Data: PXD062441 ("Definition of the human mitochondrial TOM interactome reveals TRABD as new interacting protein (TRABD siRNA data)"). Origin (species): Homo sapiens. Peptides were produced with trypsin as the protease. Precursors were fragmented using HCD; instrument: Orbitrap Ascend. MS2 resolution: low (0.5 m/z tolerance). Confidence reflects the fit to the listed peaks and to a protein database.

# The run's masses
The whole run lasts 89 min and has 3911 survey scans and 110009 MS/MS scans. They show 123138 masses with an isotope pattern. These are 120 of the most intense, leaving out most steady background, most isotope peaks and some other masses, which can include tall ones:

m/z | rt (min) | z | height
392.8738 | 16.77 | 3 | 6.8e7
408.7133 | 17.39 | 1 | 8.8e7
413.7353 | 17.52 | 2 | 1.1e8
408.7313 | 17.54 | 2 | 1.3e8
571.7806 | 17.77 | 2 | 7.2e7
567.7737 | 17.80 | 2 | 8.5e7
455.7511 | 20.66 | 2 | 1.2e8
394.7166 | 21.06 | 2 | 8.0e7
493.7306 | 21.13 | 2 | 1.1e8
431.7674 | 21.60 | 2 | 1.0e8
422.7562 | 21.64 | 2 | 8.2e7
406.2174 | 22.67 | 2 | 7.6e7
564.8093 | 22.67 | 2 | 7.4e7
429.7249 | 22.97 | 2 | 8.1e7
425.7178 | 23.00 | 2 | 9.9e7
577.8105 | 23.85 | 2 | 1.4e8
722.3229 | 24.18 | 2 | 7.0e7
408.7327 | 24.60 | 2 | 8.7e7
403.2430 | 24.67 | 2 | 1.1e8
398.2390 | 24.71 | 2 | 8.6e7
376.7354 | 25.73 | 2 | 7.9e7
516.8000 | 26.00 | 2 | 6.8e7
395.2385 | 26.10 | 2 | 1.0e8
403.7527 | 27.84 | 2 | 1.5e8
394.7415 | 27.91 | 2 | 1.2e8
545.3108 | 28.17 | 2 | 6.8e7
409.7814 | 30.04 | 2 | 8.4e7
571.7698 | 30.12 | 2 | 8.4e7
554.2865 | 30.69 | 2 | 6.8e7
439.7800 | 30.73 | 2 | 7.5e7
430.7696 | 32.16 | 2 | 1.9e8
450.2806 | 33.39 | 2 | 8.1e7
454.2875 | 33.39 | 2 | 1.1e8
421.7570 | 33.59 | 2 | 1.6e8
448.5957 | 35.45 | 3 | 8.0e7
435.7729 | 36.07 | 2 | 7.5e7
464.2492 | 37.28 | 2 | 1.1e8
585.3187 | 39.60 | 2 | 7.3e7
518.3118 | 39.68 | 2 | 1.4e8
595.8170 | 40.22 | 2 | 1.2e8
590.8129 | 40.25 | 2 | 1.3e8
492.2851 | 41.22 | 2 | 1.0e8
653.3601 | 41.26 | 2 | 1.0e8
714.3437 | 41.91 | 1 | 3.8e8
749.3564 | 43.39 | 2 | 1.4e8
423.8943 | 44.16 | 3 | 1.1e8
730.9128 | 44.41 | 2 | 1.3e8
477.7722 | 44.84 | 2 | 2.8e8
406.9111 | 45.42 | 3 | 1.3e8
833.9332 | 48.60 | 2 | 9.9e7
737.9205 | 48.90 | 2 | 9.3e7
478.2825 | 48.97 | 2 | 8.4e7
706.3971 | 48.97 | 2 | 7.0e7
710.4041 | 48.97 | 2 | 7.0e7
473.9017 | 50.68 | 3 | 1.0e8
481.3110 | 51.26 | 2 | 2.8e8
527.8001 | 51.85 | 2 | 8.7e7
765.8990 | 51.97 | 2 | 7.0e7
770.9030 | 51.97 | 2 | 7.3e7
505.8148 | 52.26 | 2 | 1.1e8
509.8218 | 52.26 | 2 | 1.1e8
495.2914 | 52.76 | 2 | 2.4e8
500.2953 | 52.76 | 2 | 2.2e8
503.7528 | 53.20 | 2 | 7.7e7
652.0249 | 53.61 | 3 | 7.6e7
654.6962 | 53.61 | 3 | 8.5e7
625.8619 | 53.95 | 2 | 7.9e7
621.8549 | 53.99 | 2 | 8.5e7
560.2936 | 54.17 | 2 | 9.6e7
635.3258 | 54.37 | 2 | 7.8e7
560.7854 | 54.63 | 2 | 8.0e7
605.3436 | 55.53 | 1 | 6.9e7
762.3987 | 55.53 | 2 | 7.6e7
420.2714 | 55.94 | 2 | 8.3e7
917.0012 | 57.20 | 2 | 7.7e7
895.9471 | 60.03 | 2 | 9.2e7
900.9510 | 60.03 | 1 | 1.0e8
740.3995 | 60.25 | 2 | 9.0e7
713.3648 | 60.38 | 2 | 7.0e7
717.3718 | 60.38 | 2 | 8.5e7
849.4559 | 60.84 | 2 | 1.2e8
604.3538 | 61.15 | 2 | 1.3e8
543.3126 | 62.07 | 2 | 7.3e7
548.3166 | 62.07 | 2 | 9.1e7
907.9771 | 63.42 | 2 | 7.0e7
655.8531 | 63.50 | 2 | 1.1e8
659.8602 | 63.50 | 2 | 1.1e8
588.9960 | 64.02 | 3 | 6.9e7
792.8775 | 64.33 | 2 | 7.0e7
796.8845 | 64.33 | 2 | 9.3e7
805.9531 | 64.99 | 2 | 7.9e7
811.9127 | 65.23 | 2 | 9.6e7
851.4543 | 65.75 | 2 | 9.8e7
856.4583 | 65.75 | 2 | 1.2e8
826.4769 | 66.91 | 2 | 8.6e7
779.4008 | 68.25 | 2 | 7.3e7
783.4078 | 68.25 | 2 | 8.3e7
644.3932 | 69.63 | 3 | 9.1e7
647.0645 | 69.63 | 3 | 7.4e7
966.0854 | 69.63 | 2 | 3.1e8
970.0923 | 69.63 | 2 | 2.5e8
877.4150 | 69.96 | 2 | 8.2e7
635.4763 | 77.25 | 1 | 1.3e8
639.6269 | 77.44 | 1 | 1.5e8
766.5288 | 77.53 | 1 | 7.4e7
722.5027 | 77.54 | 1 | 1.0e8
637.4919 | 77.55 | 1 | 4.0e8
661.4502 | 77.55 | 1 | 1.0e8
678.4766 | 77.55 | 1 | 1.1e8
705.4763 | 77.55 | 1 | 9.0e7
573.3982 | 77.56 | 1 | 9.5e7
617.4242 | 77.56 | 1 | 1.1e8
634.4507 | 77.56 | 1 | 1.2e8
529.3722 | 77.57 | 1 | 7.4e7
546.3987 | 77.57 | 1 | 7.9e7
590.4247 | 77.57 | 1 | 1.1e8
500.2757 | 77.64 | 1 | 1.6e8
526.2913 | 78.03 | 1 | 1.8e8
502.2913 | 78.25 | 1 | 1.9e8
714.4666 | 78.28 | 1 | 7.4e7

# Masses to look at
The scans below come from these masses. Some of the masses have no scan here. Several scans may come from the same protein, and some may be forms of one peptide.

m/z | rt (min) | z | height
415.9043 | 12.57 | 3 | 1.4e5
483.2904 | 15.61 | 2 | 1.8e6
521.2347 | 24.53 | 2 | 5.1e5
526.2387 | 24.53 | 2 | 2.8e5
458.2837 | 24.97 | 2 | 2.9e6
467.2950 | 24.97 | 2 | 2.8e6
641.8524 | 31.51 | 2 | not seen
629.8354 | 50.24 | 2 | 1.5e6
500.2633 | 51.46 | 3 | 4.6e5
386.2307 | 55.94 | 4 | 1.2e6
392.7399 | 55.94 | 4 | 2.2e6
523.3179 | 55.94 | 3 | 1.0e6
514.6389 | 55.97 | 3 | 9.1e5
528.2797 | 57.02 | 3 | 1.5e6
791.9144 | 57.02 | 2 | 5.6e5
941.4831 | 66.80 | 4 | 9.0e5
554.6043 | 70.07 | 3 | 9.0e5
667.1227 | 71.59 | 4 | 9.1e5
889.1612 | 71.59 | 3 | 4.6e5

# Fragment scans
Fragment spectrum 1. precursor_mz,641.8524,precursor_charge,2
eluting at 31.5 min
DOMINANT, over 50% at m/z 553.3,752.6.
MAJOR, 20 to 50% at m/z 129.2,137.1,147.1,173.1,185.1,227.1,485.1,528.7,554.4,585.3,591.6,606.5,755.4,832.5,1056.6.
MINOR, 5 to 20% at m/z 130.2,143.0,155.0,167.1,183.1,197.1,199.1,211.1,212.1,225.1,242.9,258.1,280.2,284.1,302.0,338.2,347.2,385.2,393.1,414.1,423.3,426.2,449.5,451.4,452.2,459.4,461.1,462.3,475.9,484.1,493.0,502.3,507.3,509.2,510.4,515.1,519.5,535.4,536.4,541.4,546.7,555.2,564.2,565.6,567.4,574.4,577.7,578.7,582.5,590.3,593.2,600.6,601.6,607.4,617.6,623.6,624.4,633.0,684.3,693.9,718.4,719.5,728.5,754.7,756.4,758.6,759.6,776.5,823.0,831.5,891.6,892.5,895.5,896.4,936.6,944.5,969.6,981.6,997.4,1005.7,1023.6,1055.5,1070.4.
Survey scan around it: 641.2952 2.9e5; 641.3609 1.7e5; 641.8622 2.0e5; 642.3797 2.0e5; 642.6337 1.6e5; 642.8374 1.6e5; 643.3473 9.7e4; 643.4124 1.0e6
Suggested sequence: ILSHLQ[Deamidated]QDSLK
Confidence: 70%
Alternative assignments: ILSHLQQ[Deamidated]DSLK - 25%
Fragment matches, taking the likeliest candidate: 147.1 y(1) +K, 347.2 y(3) +SL, 590.3 y(5) +QD, 719.5 y(6) +Q[Deamidated], 832.5 y(7) +L, 969.6 y(8) +H, 485.1 y(8) 2+, 1056.6 y(9) +S, 528.7 y(9) 2+, 227.1 b(2) +IL, 451.4 b(4) +SH, 936.6 b(8), 1023.6 b(9) +S, 129.2 y(1)-H2O, 1005.7 b(9)-H2O, 423.3 a(4), 633.0 precursor-H2O 2+

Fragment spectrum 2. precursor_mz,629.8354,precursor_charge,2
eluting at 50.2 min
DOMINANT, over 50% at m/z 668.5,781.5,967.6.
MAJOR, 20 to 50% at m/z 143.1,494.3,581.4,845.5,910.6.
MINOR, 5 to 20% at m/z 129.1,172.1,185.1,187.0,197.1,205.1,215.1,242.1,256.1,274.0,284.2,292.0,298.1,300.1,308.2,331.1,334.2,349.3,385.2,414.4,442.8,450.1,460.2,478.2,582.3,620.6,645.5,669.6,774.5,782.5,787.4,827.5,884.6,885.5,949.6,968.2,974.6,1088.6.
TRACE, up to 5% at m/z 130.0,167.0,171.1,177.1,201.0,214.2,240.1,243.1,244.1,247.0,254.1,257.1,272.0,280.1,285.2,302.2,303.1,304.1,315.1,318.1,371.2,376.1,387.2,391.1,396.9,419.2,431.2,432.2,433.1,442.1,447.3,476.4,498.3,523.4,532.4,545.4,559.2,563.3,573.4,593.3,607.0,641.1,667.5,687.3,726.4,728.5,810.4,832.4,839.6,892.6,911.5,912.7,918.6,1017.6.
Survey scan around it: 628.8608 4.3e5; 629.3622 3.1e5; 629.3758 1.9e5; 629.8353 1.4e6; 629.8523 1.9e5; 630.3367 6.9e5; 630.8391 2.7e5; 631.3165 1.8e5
Suggested sequence: SGFGEISSPVIR[Label:13C(6)15N(4)]
Confidence: 99%
Alternative assignments: none close
Fragment matches: 185.1 y(1) +R[Label:13C(6)15N(4)], 494.3 y(4) +PVI, 581.4 y(5) +S, 668.5 y(6) +S, 781.5 y(7) +I, 910.6 y(8) +E, 967.6 y(9) +G, 349.3 b(4), 478.2 b(5) +E, 476.4 y(4)-H2O, 892.6 y(8)-H2O, 949.6 y(9)-H2O, 274.0 b(3)-H2O, 331.1 b(4)-H2O, 460.2 b(5)-H2O, 582.3 y(5) isotope, 669.6 y(6) isotope, 782.5 y(7) isotope, 911.5 y(8) isotope

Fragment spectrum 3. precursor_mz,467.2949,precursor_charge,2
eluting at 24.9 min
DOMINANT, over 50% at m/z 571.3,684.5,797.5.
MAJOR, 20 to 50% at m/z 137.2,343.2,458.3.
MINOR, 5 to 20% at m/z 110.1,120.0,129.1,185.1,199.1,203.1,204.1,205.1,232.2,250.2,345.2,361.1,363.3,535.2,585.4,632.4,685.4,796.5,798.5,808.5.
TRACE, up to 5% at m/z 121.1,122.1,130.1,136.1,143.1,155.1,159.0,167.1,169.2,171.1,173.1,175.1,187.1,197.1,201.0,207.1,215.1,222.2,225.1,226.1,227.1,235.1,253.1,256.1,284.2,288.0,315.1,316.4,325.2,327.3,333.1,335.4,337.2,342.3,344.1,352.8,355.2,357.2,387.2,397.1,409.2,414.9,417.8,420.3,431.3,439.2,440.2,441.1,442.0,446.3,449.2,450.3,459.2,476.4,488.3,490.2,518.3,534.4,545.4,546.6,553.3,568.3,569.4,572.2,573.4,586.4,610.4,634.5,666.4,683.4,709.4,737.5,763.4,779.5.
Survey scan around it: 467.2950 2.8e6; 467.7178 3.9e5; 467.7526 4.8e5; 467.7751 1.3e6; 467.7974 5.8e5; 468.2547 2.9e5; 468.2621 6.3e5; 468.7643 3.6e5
Suggested sequence: K[Label:13C(6)15N(2)]LILDSAR[Label:13C(6)15N(4)]
Confidence: 99%
Alternative assignments: none close
Fragment matches: 185.1 y(1) +R[Label:13C(6)15N(4)], 256.1 y(2) +A, 343.2 y(3) +S, 458.3 y(4) +D, 571.3 y(5) +L, 684.5 y(6) +I, 797.5 y(7) +L, 250.2 b(2) +K[Label:13C(6)15N(2)]L, 363.3 b(3) +I, 476.4 b(4) +L, 167.1 y(1)-H2O, 325.2 y(3)-H2O, 440.2 y(4)-H2O, 553.3 y(5)-H2O, 666.4 y(6)-H2O, 232.2 b(2)-H2O, 345.2 b(3)-H2O, 222.2 a(2), 335.4 a(3), 459.2 y(4) isotope, 572.2 y(5) isotope, 685.4 y(6) isotope, 798.5 y(7) isotope

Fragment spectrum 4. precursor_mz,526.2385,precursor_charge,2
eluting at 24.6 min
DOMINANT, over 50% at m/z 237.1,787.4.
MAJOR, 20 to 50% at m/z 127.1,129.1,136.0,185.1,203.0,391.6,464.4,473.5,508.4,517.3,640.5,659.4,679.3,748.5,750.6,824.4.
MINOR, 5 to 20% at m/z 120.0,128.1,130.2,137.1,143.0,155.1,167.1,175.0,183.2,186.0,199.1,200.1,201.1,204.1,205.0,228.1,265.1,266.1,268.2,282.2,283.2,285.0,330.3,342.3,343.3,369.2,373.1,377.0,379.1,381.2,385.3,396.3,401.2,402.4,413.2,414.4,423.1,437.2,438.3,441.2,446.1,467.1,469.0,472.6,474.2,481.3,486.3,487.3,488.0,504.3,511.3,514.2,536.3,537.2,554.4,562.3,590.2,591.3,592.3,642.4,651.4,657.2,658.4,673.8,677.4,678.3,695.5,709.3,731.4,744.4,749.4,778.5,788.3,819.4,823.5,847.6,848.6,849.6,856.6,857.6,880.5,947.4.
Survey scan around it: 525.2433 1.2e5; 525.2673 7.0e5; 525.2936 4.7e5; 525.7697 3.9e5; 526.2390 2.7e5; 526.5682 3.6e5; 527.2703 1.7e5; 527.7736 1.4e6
Suggested sequence: TYFEDNPR[Label:13C(6)15N(4)]
Confidence: 99%
Alternative assignments: none close
Fragment matches: 185.1 y(1) +R[Label:13C(6)15N(4)], 282.2 y(2) +P, 396.3 y(3) +N, 511.3 y(4) +D, 640.5 y(5) +E, 787.4 y(6) +F, 265.1 b(2) +TY, 167.1 y(1)-H2O, 237.1 a(2), 517.3 precursor-H2O 2+, 120.0 immonium F, 136.0 immonium Y, 788.3 y(6) isotope

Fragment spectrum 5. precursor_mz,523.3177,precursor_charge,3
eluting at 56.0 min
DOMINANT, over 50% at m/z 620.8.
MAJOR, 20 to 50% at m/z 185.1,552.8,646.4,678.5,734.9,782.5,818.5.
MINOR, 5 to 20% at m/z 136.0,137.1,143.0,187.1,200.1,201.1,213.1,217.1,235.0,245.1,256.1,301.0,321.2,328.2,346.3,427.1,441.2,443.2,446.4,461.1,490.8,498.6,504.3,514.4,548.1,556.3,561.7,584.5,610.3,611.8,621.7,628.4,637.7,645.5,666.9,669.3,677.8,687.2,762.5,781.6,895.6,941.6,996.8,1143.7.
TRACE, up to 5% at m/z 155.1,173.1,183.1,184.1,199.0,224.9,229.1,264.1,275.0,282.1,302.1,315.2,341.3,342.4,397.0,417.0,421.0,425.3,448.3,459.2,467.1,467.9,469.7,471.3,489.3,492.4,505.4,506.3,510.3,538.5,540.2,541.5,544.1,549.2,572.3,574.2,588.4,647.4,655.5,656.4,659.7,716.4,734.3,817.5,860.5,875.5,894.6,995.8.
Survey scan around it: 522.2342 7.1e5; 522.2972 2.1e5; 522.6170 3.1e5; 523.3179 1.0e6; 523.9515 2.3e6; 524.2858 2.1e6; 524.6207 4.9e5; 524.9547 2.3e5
Suggested sequence: VLDPFTIK[Label:13C(6)15N(2)]PLDR[Label:13C(6)15N(4)]K[Label:13C(6)15N(2)]
Confidence: 99%
Alternative assignments: none close
Fragment matches: 155.1 y(1) +K[Label:13C(6)15N(2)], 321.2 y(2) +R[Label:13C(6)15N(4)], 646.4 y(5) +PLD, 782.5 y(6) +K[Label:13C(6)15N(2)], 895.6 y(7) +I, 448.3 y(7) 2+, 996.8 y(8) +T, 1143.7 y(9) +F, 620.8 y(10) 2+ +P, 678.5 y(11) 2+ +D, 734.9 y(12) 2+ +L, 213.1 b(2) +VL, 328.2 b(3) +D, 425.3 b(4) +P, 572.3 b(5) +F, 510.3 b(9) 2+, 137.1 y(1)-H2O, 628.4 y(5)-H2O, 611.8 y(10)-H2O 2+, 185.1 a(2), 647.4 y(5) isotope

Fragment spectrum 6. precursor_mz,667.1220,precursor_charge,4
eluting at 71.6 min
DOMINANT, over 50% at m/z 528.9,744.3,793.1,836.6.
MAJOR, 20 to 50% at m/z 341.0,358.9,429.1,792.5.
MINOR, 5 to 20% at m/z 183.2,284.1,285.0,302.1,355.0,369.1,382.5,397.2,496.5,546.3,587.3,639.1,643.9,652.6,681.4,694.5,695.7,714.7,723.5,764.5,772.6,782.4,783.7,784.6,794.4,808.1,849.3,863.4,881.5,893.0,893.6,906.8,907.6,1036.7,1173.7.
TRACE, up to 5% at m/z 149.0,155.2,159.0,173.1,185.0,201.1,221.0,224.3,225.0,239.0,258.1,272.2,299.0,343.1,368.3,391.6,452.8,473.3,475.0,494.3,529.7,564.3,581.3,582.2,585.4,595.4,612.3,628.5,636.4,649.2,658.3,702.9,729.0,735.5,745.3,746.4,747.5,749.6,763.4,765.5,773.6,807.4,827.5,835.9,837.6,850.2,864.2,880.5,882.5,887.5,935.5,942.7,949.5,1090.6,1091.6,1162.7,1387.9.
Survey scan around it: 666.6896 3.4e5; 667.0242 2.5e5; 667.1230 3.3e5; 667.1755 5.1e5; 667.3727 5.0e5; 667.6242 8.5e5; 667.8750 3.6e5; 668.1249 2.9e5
Suggested sequence: SK[Label:13C(6)15N(2)]DDQVTVIGAGVTLHEALAAAELLK[Label:13C(6)15N(2)]
Confidence: 99%
Alternative assignments: none close
Fragment matches: 155.2 y(1) +K[Label:13C(6)15N(2)], 652.6 y(6), 723.5 y(7) +A, 836.6 y(8) +L, 1036.7 y(10) +EA, 1173.7 y(11) +H, 1387.9 y(13) +TL, 694.5 y(13) 2+, 744.3 y(14) 2+ +V, 496.5 y(14) 3+, 772.6 y(15) 2+ +G, 808.1 y(16) 2+ +A, 893.0 y(18) 2+ +IG, 942.7 y(19) 2+ +V, 224.3 b(2) +SK[Label:13C(6)15N(2)], 582.2 b(5) +DDQ, 681.4 b(6) +V, 782.4 b(7) +T, 881.5 b(8) +V, 764.5 b(7)-H2O, 695.7 y(21) 3+ or b(21) 3+, 837.6 y(8) isotope, 882.5 b(8) isotope

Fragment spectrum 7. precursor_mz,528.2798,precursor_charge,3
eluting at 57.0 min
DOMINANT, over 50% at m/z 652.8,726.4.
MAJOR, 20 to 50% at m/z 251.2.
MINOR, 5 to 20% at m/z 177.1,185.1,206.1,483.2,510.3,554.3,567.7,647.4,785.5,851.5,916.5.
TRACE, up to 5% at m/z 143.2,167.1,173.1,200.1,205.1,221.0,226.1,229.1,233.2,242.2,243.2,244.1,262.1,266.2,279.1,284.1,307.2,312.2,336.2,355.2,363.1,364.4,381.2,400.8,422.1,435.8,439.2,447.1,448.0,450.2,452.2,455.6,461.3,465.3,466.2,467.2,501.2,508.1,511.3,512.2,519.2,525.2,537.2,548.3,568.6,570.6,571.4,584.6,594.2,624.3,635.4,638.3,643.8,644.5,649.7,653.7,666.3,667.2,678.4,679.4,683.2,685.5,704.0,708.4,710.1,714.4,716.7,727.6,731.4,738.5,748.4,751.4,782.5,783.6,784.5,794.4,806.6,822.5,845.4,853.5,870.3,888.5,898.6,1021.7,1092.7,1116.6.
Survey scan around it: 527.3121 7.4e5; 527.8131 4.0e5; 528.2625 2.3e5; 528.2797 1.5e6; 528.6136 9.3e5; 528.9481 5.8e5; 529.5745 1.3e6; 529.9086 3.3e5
Suggested sequence: MFGIDR[Label:13C(6)15N(4)]DAIAQAVR[Label:13C(6)15N(4)]
Confidence: 99%
Alternative assignments: none close
Fragment matches: 185.1 y(1) +R[Label:13C(6)15N(4)], 355.2 y(3) +AV, 483.2 y(4) +Q, 554.3 y(5) +A, 738.5 y(7) +AI, 853.5 y(8) +D, 510.3 y(9) 2+ +R[Label:13C(6)15N(4)], 624.3 y(11) 2+ +ID, 652.8 y(12) 2+ +G, 726.4 y(13) 2+ +F, 279.1 b(2) +MF, 916.5 b(8), 466.2 y(4)-NH3, 1116.6 y(10)-H2O, 251.2 a(2)

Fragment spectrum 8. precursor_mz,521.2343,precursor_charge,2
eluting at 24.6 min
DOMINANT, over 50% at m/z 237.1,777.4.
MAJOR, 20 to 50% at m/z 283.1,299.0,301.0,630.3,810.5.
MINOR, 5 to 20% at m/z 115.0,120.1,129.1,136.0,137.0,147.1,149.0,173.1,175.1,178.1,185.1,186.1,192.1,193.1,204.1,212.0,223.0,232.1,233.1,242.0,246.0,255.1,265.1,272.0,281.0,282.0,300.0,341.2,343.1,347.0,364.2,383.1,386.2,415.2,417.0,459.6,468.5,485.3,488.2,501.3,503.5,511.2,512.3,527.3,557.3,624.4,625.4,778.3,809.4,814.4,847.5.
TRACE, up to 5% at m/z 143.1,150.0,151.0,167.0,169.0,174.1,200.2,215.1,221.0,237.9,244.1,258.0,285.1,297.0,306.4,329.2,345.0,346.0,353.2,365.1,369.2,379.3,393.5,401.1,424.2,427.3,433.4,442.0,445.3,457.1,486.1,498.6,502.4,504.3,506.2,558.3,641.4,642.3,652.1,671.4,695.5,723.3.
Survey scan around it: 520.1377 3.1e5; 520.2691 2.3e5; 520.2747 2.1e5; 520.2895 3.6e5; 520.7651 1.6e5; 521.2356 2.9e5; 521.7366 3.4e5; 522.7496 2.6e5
Compared with scan 4, this peptide measures about 10.01 Da lighter. Shared peaks include that scan's b(2). Shifted by that mass: that scan's y(1) to 175.1, y(3) to 386.2, y(4) to 501.3, y(5) to 630.3, y(6) to 777.4.
Suggested sequence: TYFEDNPR
Confidence: 99%
Alternative assignments: none close
Fragment matches: 175.1 y(1) +R, 386.2 y(3) +NP, 501.3 y(4) +D, 630.3 y(5) +E, 777.4 y(6) +F, 265.1 b(2) +TY, 369.2 y(3)-NH3, 237.1 a(2), 512.3 precursor-H2O 2+, 120.1 immonium F, 136.0 immonium Y, 502.4 y(4) isotope, 778.3 y(6) isotope

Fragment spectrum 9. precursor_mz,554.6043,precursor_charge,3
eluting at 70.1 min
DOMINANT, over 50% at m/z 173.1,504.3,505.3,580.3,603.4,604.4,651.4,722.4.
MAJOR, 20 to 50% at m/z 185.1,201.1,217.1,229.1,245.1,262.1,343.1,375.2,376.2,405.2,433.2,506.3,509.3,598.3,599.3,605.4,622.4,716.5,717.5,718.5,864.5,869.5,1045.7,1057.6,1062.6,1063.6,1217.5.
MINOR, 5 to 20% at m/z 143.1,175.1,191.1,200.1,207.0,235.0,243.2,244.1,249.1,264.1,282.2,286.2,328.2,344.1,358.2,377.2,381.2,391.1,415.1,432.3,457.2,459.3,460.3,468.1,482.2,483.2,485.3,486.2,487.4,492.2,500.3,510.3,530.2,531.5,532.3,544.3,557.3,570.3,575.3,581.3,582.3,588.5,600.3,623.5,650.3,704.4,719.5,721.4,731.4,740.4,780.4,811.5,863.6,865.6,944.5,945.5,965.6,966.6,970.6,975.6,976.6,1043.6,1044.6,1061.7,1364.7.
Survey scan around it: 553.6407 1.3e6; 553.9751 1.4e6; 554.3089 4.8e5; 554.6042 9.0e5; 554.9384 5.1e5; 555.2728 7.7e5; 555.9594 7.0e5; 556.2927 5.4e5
Suggested sequence: TVPFC[Carbamidomethyl]STFAAFFTR[Label:13C(6)15N(4)]
Confidence: 99%
Alternative assignments: none close
Fragment matches: 185.1 y(1) +R[Label:13C(6)15N(4)], 286.2 y(2) +T, 433.2 y(3) +F, 217.1 y(3) 2+, 580.3 y(4) +F, 651.4 y(5) +A, 722.4 y(6) +A, 869.5 y(7) +F, 970.6 y(8) +T, 486.2 y(8) 2+, 1057.6 y(9) +S, 1217.5 y(10) +C[Carbamidomethyl], 1364.7 y(11) +F, 731.4 y(12) 2+ +P, 201.1 b(2) +TV, 704.4 y(6)-H2O, 173.1 a(2), 581.3 y(4) isotope

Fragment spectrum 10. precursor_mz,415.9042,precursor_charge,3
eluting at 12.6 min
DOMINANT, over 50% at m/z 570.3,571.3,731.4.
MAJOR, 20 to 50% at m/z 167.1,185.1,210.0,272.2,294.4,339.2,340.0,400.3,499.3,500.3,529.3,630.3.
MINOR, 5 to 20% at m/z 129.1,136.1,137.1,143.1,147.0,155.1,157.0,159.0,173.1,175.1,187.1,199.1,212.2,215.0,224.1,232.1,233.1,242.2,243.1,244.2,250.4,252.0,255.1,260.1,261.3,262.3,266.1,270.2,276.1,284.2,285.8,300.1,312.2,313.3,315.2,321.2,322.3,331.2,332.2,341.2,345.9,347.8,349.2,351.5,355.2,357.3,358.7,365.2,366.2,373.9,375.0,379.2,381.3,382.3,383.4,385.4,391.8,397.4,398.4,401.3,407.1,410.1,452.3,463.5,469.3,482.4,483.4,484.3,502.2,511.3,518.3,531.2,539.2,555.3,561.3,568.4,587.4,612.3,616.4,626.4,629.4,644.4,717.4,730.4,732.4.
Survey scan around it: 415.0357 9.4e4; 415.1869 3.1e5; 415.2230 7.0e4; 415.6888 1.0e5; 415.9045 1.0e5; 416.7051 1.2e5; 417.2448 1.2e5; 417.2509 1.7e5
Suggested sequence: K[Label:13C(6)15N(2)]K[Label:13C(6)15N(2)]ETITESAGR[Label:13C(6)15N(4)]
Confidence: 99%
Alternative assignments: none close
Fragment matches: 185.1 y(1) +R[Label:13C(6)15N(4)], 242.2 y(2) +G, 400.3 y(4) +SA, 529.3 y(5) +E, 630.3 y(6) +T, 555.3 y(10) 2+, 616.4 b(5), 717.4 b(6) +T, 167.1 y(1)-H2O, 224.1 y(2)-H2O, 401.3 y(4) isotope

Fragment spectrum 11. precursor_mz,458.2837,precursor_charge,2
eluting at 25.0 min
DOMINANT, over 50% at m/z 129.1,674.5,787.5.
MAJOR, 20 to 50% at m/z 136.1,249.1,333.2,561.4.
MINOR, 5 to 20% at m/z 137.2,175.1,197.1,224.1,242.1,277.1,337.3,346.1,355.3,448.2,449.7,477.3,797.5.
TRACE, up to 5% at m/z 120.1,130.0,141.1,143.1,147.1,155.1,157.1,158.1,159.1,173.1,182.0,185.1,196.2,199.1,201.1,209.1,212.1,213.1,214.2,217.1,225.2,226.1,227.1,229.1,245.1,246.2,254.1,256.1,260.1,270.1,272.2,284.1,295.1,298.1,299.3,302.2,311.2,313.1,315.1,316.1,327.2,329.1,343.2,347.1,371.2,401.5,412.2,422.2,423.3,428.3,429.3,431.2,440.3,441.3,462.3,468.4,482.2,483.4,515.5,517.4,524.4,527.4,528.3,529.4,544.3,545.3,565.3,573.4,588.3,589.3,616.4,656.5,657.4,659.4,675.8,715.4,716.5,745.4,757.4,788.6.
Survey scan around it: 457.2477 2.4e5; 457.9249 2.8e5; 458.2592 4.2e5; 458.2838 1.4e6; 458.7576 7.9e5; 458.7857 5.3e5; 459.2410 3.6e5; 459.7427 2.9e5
Suggested sequence: KLILDSAR
Confidence: 99%
Alternative assignments: none close
Fragment matches: 175.1 y(1) +R, 333.2 y(3) +SA, 448.2 y(4) +D, 561.4 y(5) +L, 674.5 y(6) +I, 787.5 y(7) +L, 242.1 b(2) +KL, 355.3 b(3) +I, 468.4 b(4) +L, 158.1 y(1)-NH3, 229.1 y(2)-NH3, 431.2 y(4)-NH3, 544.3 y(5)-NH3, 656.5 y(6)-H2O, 657.4 y(6)-NH3, 224.1 b(2)-H2O, 337.3 b(3)-H2O, 214.2 a(2), 327.2 a(3), 788.6 y(7) isotope

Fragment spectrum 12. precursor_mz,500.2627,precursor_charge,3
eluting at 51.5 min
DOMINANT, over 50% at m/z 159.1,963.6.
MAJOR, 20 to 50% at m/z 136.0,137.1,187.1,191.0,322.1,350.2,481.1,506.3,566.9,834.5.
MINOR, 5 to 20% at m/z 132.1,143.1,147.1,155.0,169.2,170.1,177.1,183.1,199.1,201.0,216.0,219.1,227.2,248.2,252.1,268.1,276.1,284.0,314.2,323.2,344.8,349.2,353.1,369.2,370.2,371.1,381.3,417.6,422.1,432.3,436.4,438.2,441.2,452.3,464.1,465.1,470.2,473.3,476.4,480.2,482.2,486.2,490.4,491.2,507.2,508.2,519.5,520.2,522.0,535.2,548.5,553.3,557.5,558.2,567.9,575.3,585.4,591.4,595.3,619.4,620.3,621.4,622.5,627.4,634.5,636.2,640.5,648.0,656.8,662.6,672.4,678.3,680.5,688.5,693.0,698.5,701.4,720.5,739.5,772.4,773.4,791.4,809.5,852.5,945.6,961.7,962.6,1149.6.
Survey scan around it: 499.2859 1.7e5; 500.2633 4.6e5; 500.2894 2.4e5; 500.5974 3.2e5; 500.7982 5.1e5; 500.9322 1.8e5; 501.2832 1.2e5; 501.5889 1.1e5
Suggested sequence: SVYWENTLHTLK[Label:13C(6)15N(2)]
Confidence: 99%
Alternative assignments: none close
Fragment matches: 155.0 y(1) +K[Label:13C(6)15N(2)], 268.1 y(2) +L, 369.2 y(3) +T, 506.3 y(4) +H, 619.4 y(5) +L, 720.5 y(6) +T, 834.5 y(7) +N, 963.6 y(8) +E, 1149.6 y(9) +W, 575.3 y(9) 2+, 656.8 y(10) 2+ +Y, 187.1 b(2) +SV, 350.2 b(3) +Y, 648.0 y(10)-H2O 2+, 381.3 b(6)-H2O 2+, 322.1 a(3) or y(8) 3+, 136.0 immonium Y, 159.1 immonium W

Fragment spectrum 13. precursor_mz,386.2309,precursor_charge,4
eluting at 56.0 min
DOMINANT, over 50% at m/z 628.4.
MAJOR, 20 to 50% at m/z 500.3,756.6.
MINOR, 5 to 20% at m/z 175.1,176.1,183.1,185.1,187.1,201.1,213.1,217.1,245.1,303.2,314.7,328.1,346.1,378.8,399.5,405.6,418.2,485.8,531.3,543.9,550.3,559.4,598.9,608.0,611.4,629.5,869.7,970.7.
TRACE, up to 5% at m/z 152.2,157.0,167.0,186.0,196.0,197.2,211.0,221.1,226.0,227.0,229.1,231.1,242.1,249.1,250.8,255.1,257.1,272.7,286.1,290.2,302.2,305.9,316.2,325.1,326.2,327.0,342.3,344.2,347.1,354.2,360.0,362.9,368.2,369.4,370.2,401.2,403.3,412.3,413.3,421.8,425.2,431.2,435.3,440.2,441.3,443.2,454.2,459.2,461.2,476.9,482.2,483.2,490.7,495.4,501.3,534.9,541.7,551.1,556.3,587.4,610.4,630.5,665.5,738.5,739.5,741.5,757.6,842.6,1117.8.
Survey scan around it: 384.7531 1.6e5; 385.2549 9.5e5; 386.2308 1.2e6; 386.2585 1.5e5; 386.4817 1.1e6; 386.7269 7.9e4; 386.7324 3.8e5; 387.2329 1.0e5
Compared with scan 5, the neutral mass is about 26.04 Da lighter. Shared peaks include that scan's b(3) and b(4). Shifted by that mass, divided by the ion's charge: that scan's y(6) to 756.6, y(7) to 869.7, y(7) 2+ to 435.3, y(8) to 970.7, y(9) to 1117.8.
Suggested sequence: VLDPFTIKPLDRK
Confidence: 99%
Alternative assignments: none close
Fragment matches: 303.2 y(2) +RK, 152.2 y(2) 2+, 418.2 y(3) +D, 531.3 y(4) +L, 628.4 y(5) +P, 314.7 y(5) 2+, 756.6 y(6) +K, 378.8 y(6) 2+, 869.7 y(7) +I, 435.3 y(7) 2+, 970.7 y(8) +T, 485.8 y(8) 2+, 1117.8 y(9) +F, 559.4 y(9) 2+, 608.0 y(10) 2+ +P, 665.5 y(11) 2+ +D, 328.1 b(3) +VLD, 425.2 b(4) +P, 610.4 y(5)-H2O, 185.1 a(2), 629.5 y(5) isotope, 757.6 y(6) isotope

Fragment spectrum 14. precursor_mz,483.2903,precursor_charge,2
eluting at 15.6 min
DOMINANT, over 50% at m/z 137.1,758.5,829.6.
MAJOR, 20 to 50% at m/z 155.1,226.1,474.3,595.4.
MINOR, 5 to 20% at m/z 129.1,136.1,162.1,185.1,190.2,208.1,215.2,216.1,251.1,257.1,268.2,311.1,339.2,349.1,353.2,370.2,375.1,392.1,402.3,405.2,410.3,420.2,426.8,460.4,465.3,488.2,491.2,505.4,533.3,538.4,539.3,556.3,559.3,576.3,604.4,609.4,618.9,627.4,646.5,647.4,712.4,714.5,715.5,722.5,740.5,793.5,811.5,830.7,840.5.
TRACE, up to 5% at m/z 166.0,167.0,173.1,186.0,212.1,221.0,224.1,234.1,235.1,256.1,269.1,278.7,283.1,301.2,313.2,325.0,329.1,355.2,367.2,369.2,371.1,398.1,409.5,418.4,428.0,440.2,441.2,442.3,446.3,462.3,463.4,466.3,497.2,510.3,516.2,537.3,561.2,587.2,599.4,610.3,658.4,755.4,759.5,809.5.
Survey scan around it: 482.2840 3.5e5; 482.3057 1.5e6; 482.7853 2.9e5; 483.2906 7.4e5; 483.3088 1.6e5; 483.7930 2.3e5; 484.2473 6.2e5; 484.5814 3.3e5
Suggested sequence: K[Label:13C(6)15N(2)]AYGQALAK[Label:13C(6)15N(2)]
Confidence: 99%
Alternative assignments: none close
Fragment matches: 155.1 y(1) +K[Label:13C(6)15N(2)], 226.1 y(2) +A, 339.2 y(3) +L, 410.3 y(4) +A, 538.4 y(5) +Q, 595.4 y(6) +G, 758.5 y(7) +Y, 829.6 y(8) +A, 208.1 b(2) +K[Label:13C(6)15N(2)]A, 556.3 b(5) +YGQ, 627.4 b(6) +A, 740.5 b(7) +L, 811.5 b(8) +A, 137.1 y(1)-H2O, 190.2 b(2)-H2O, 353.2 b(3)-H2O, 609.4 b(6)-H2O, 793.5 b(8)-H2O, 474.3 precursor-H2O 2+, 136.1 immonium Y, 759.5 y(7) isotope, 830.7 y(8) isotope

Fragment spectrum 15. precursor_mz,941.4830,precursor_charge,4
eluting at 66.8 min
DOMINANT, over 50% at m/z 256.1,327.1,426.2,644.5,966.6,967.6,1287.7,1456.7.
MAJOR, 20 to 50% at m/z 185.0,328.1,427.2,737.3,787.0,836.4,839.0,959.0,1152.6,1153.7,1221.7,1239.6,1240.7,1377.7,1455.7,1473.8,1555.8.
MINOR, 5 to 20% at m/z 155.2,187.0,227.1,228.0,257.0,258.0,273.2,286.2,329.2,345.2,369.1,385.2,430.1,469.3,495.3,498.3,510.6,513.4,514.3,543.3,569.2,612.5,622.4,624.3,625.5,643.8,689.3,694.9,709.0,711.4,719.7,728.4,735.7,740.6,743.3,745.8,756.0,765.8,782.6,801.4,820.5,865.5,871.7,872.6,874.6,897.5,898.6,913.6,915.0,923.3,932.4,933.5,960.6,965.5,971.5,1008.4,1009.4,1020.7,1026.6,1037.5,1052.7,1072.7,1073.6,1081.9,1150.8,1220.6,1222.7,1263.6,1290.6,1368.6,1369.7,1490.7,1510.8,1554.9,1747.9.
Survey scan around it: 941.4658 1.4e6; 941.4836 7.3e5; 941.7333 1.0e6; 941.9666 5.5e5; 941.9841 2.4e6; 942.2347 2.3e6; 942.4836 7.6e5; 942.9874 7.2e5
Suggested sequence: ILTVEDHYYEGGIGEAVSSAVVGEPGITVTHLAVNR[Label:13C(6)15N(4)]
Confidence: 99%
Alternative assignments: none close
Fragment matches: 185.0 y(1) +R[Label:13C(6)15N(4)], 469.3 y(4) +AVN, 820.5 y(7) +THL, 1287.7 y(12), 644.5 y(12) 2+, 709.0 y(13) 2+ +E, 1473.8 y(14) +G, 787.0 y(15) 2+ +V, 836.4 y(16) 2+ +V, 959.0 y(19) 2+ +SSA, 227.1 b(2) +IL, 971.5 b(8), 1263.6 b(10) +YE, 1377.7 b(12) +GG, 689.3 b(12) 2+, 1490.7 b(13) +I, 745.8 b(13) 2+, 839.0 b(15) 2+ +GE, 1747.9 b(16) +A, 874.6 b(16) 2+, 967.6 b(18) 2+ +VS, 1455.7 y(14)-H2O, 1456.7 y(14)-NH3, 1555.8 y(15)-NH3, 1037.5 b(20)-H2O 2+

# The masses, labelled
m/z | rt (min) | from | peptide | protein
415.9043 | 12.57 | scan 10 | K[Label:13C(6)15N(2)]K[Label:13C(6)15N(2)]ETITESAGR[Label:13C(6)15N(4)] | TMCO1
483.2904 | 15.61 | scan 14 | K[Label:13C(6)15N(2)]AYGQALAK[Label:13C(6)15N(2)] | TKT
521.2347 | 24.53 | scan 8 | TYFEDNPR | DDX56
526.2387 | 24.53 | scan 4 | TYFEDNPR[Label:13C(6)15N(4)] | DDX56
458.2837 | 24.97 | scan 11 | KLILDSAR | TKT
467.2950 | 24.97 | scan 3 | K[Label:13C(6)15N(2)]LILDSAR[Label:13C(6)15N(4)] | TKT
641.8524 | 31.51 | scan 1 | ILSHLQ[Deamidated]QDSLK (site uncertain) | DDX56
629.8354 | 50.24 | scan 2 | SGFGEISSPVIR[Label:13C(6)15N(4)] | NUP107
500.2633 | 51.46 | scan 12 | SVYWENTLHTLK[Label:13C(6)15N(2)] | NUP107
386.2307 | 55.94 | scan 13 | VLDPFTIKPLDRK | TKT
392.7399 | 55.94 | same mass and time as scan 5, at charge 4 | VLDPFTIK[Label:13C(6)15N(2)]PLDR[Label:13C(6)15N(4)]K[Label:13C(6)15N(2)] | TKT
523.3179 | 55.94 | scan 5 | VLDPFTIK[Label:13C(6)15N(2)]PLDR[Label:13C(6)15N(4)]K[Label:13C(6)15N(2)] | TKT
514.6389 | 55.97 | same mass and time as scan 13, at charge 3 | VLDPFTIKPLDRK | TKT
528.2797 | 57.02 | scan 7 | MFGIDR[Label:13C(6)15N(4)]DAIAQAVR[Label:13C(6)15N(4)] | TKT
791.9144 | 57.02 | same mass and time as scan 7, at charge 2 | MFGIDR[Label:13C(6)15N(4)]DAIAQAVR[Label:13C(6)15N(4)] | TKT
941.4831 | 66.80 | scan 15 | ILTVEDHYYEGGIGEAVSSAVVGEPGITVTHLAVNR[Label:13C(6)15N(4)] | TKT
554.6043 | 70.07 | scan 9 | TVPFC[Carbamidomethyl]STFAAFFTR[Label:13C(6)15N(4)] | TKT
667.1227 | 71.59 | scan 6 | SK[Label:13C(6)15N(2)]DDQVTVIGAGVTLHEALAAAELLK[Label:13C(6)15N(2)] | TKT
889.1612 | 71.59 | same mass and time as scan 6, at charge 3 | SK[Label:13C(6)15N(2)]DDQVTVIGAGVTLHEALAAAELLK[Label:13C(6)15N(2)] | TKT

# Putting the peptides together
- Scans 1, 4 and 8: 2 peptides of Probable ATP-dependent RNA helicase DDX56 (DDX56, Q9NY93). These scans cover residues 145-155 and 462-469 of its 547 residues.
- Scans 2 and 12: 2 peptides of Nuclear pore complex protein Nup107 (NUP107, P57740). These scans cover residues 4-15 and 294-305 of its 925 residues.
- Scans 3, 5, 6, 7, 9, 11, 13, 14 and 15: 7 peptides of Transketolase (TKT, P29401). These scans cover residues 319-327, 382-395, 498-523, 531-550, 556-591 and 604-617 of its 623 residues.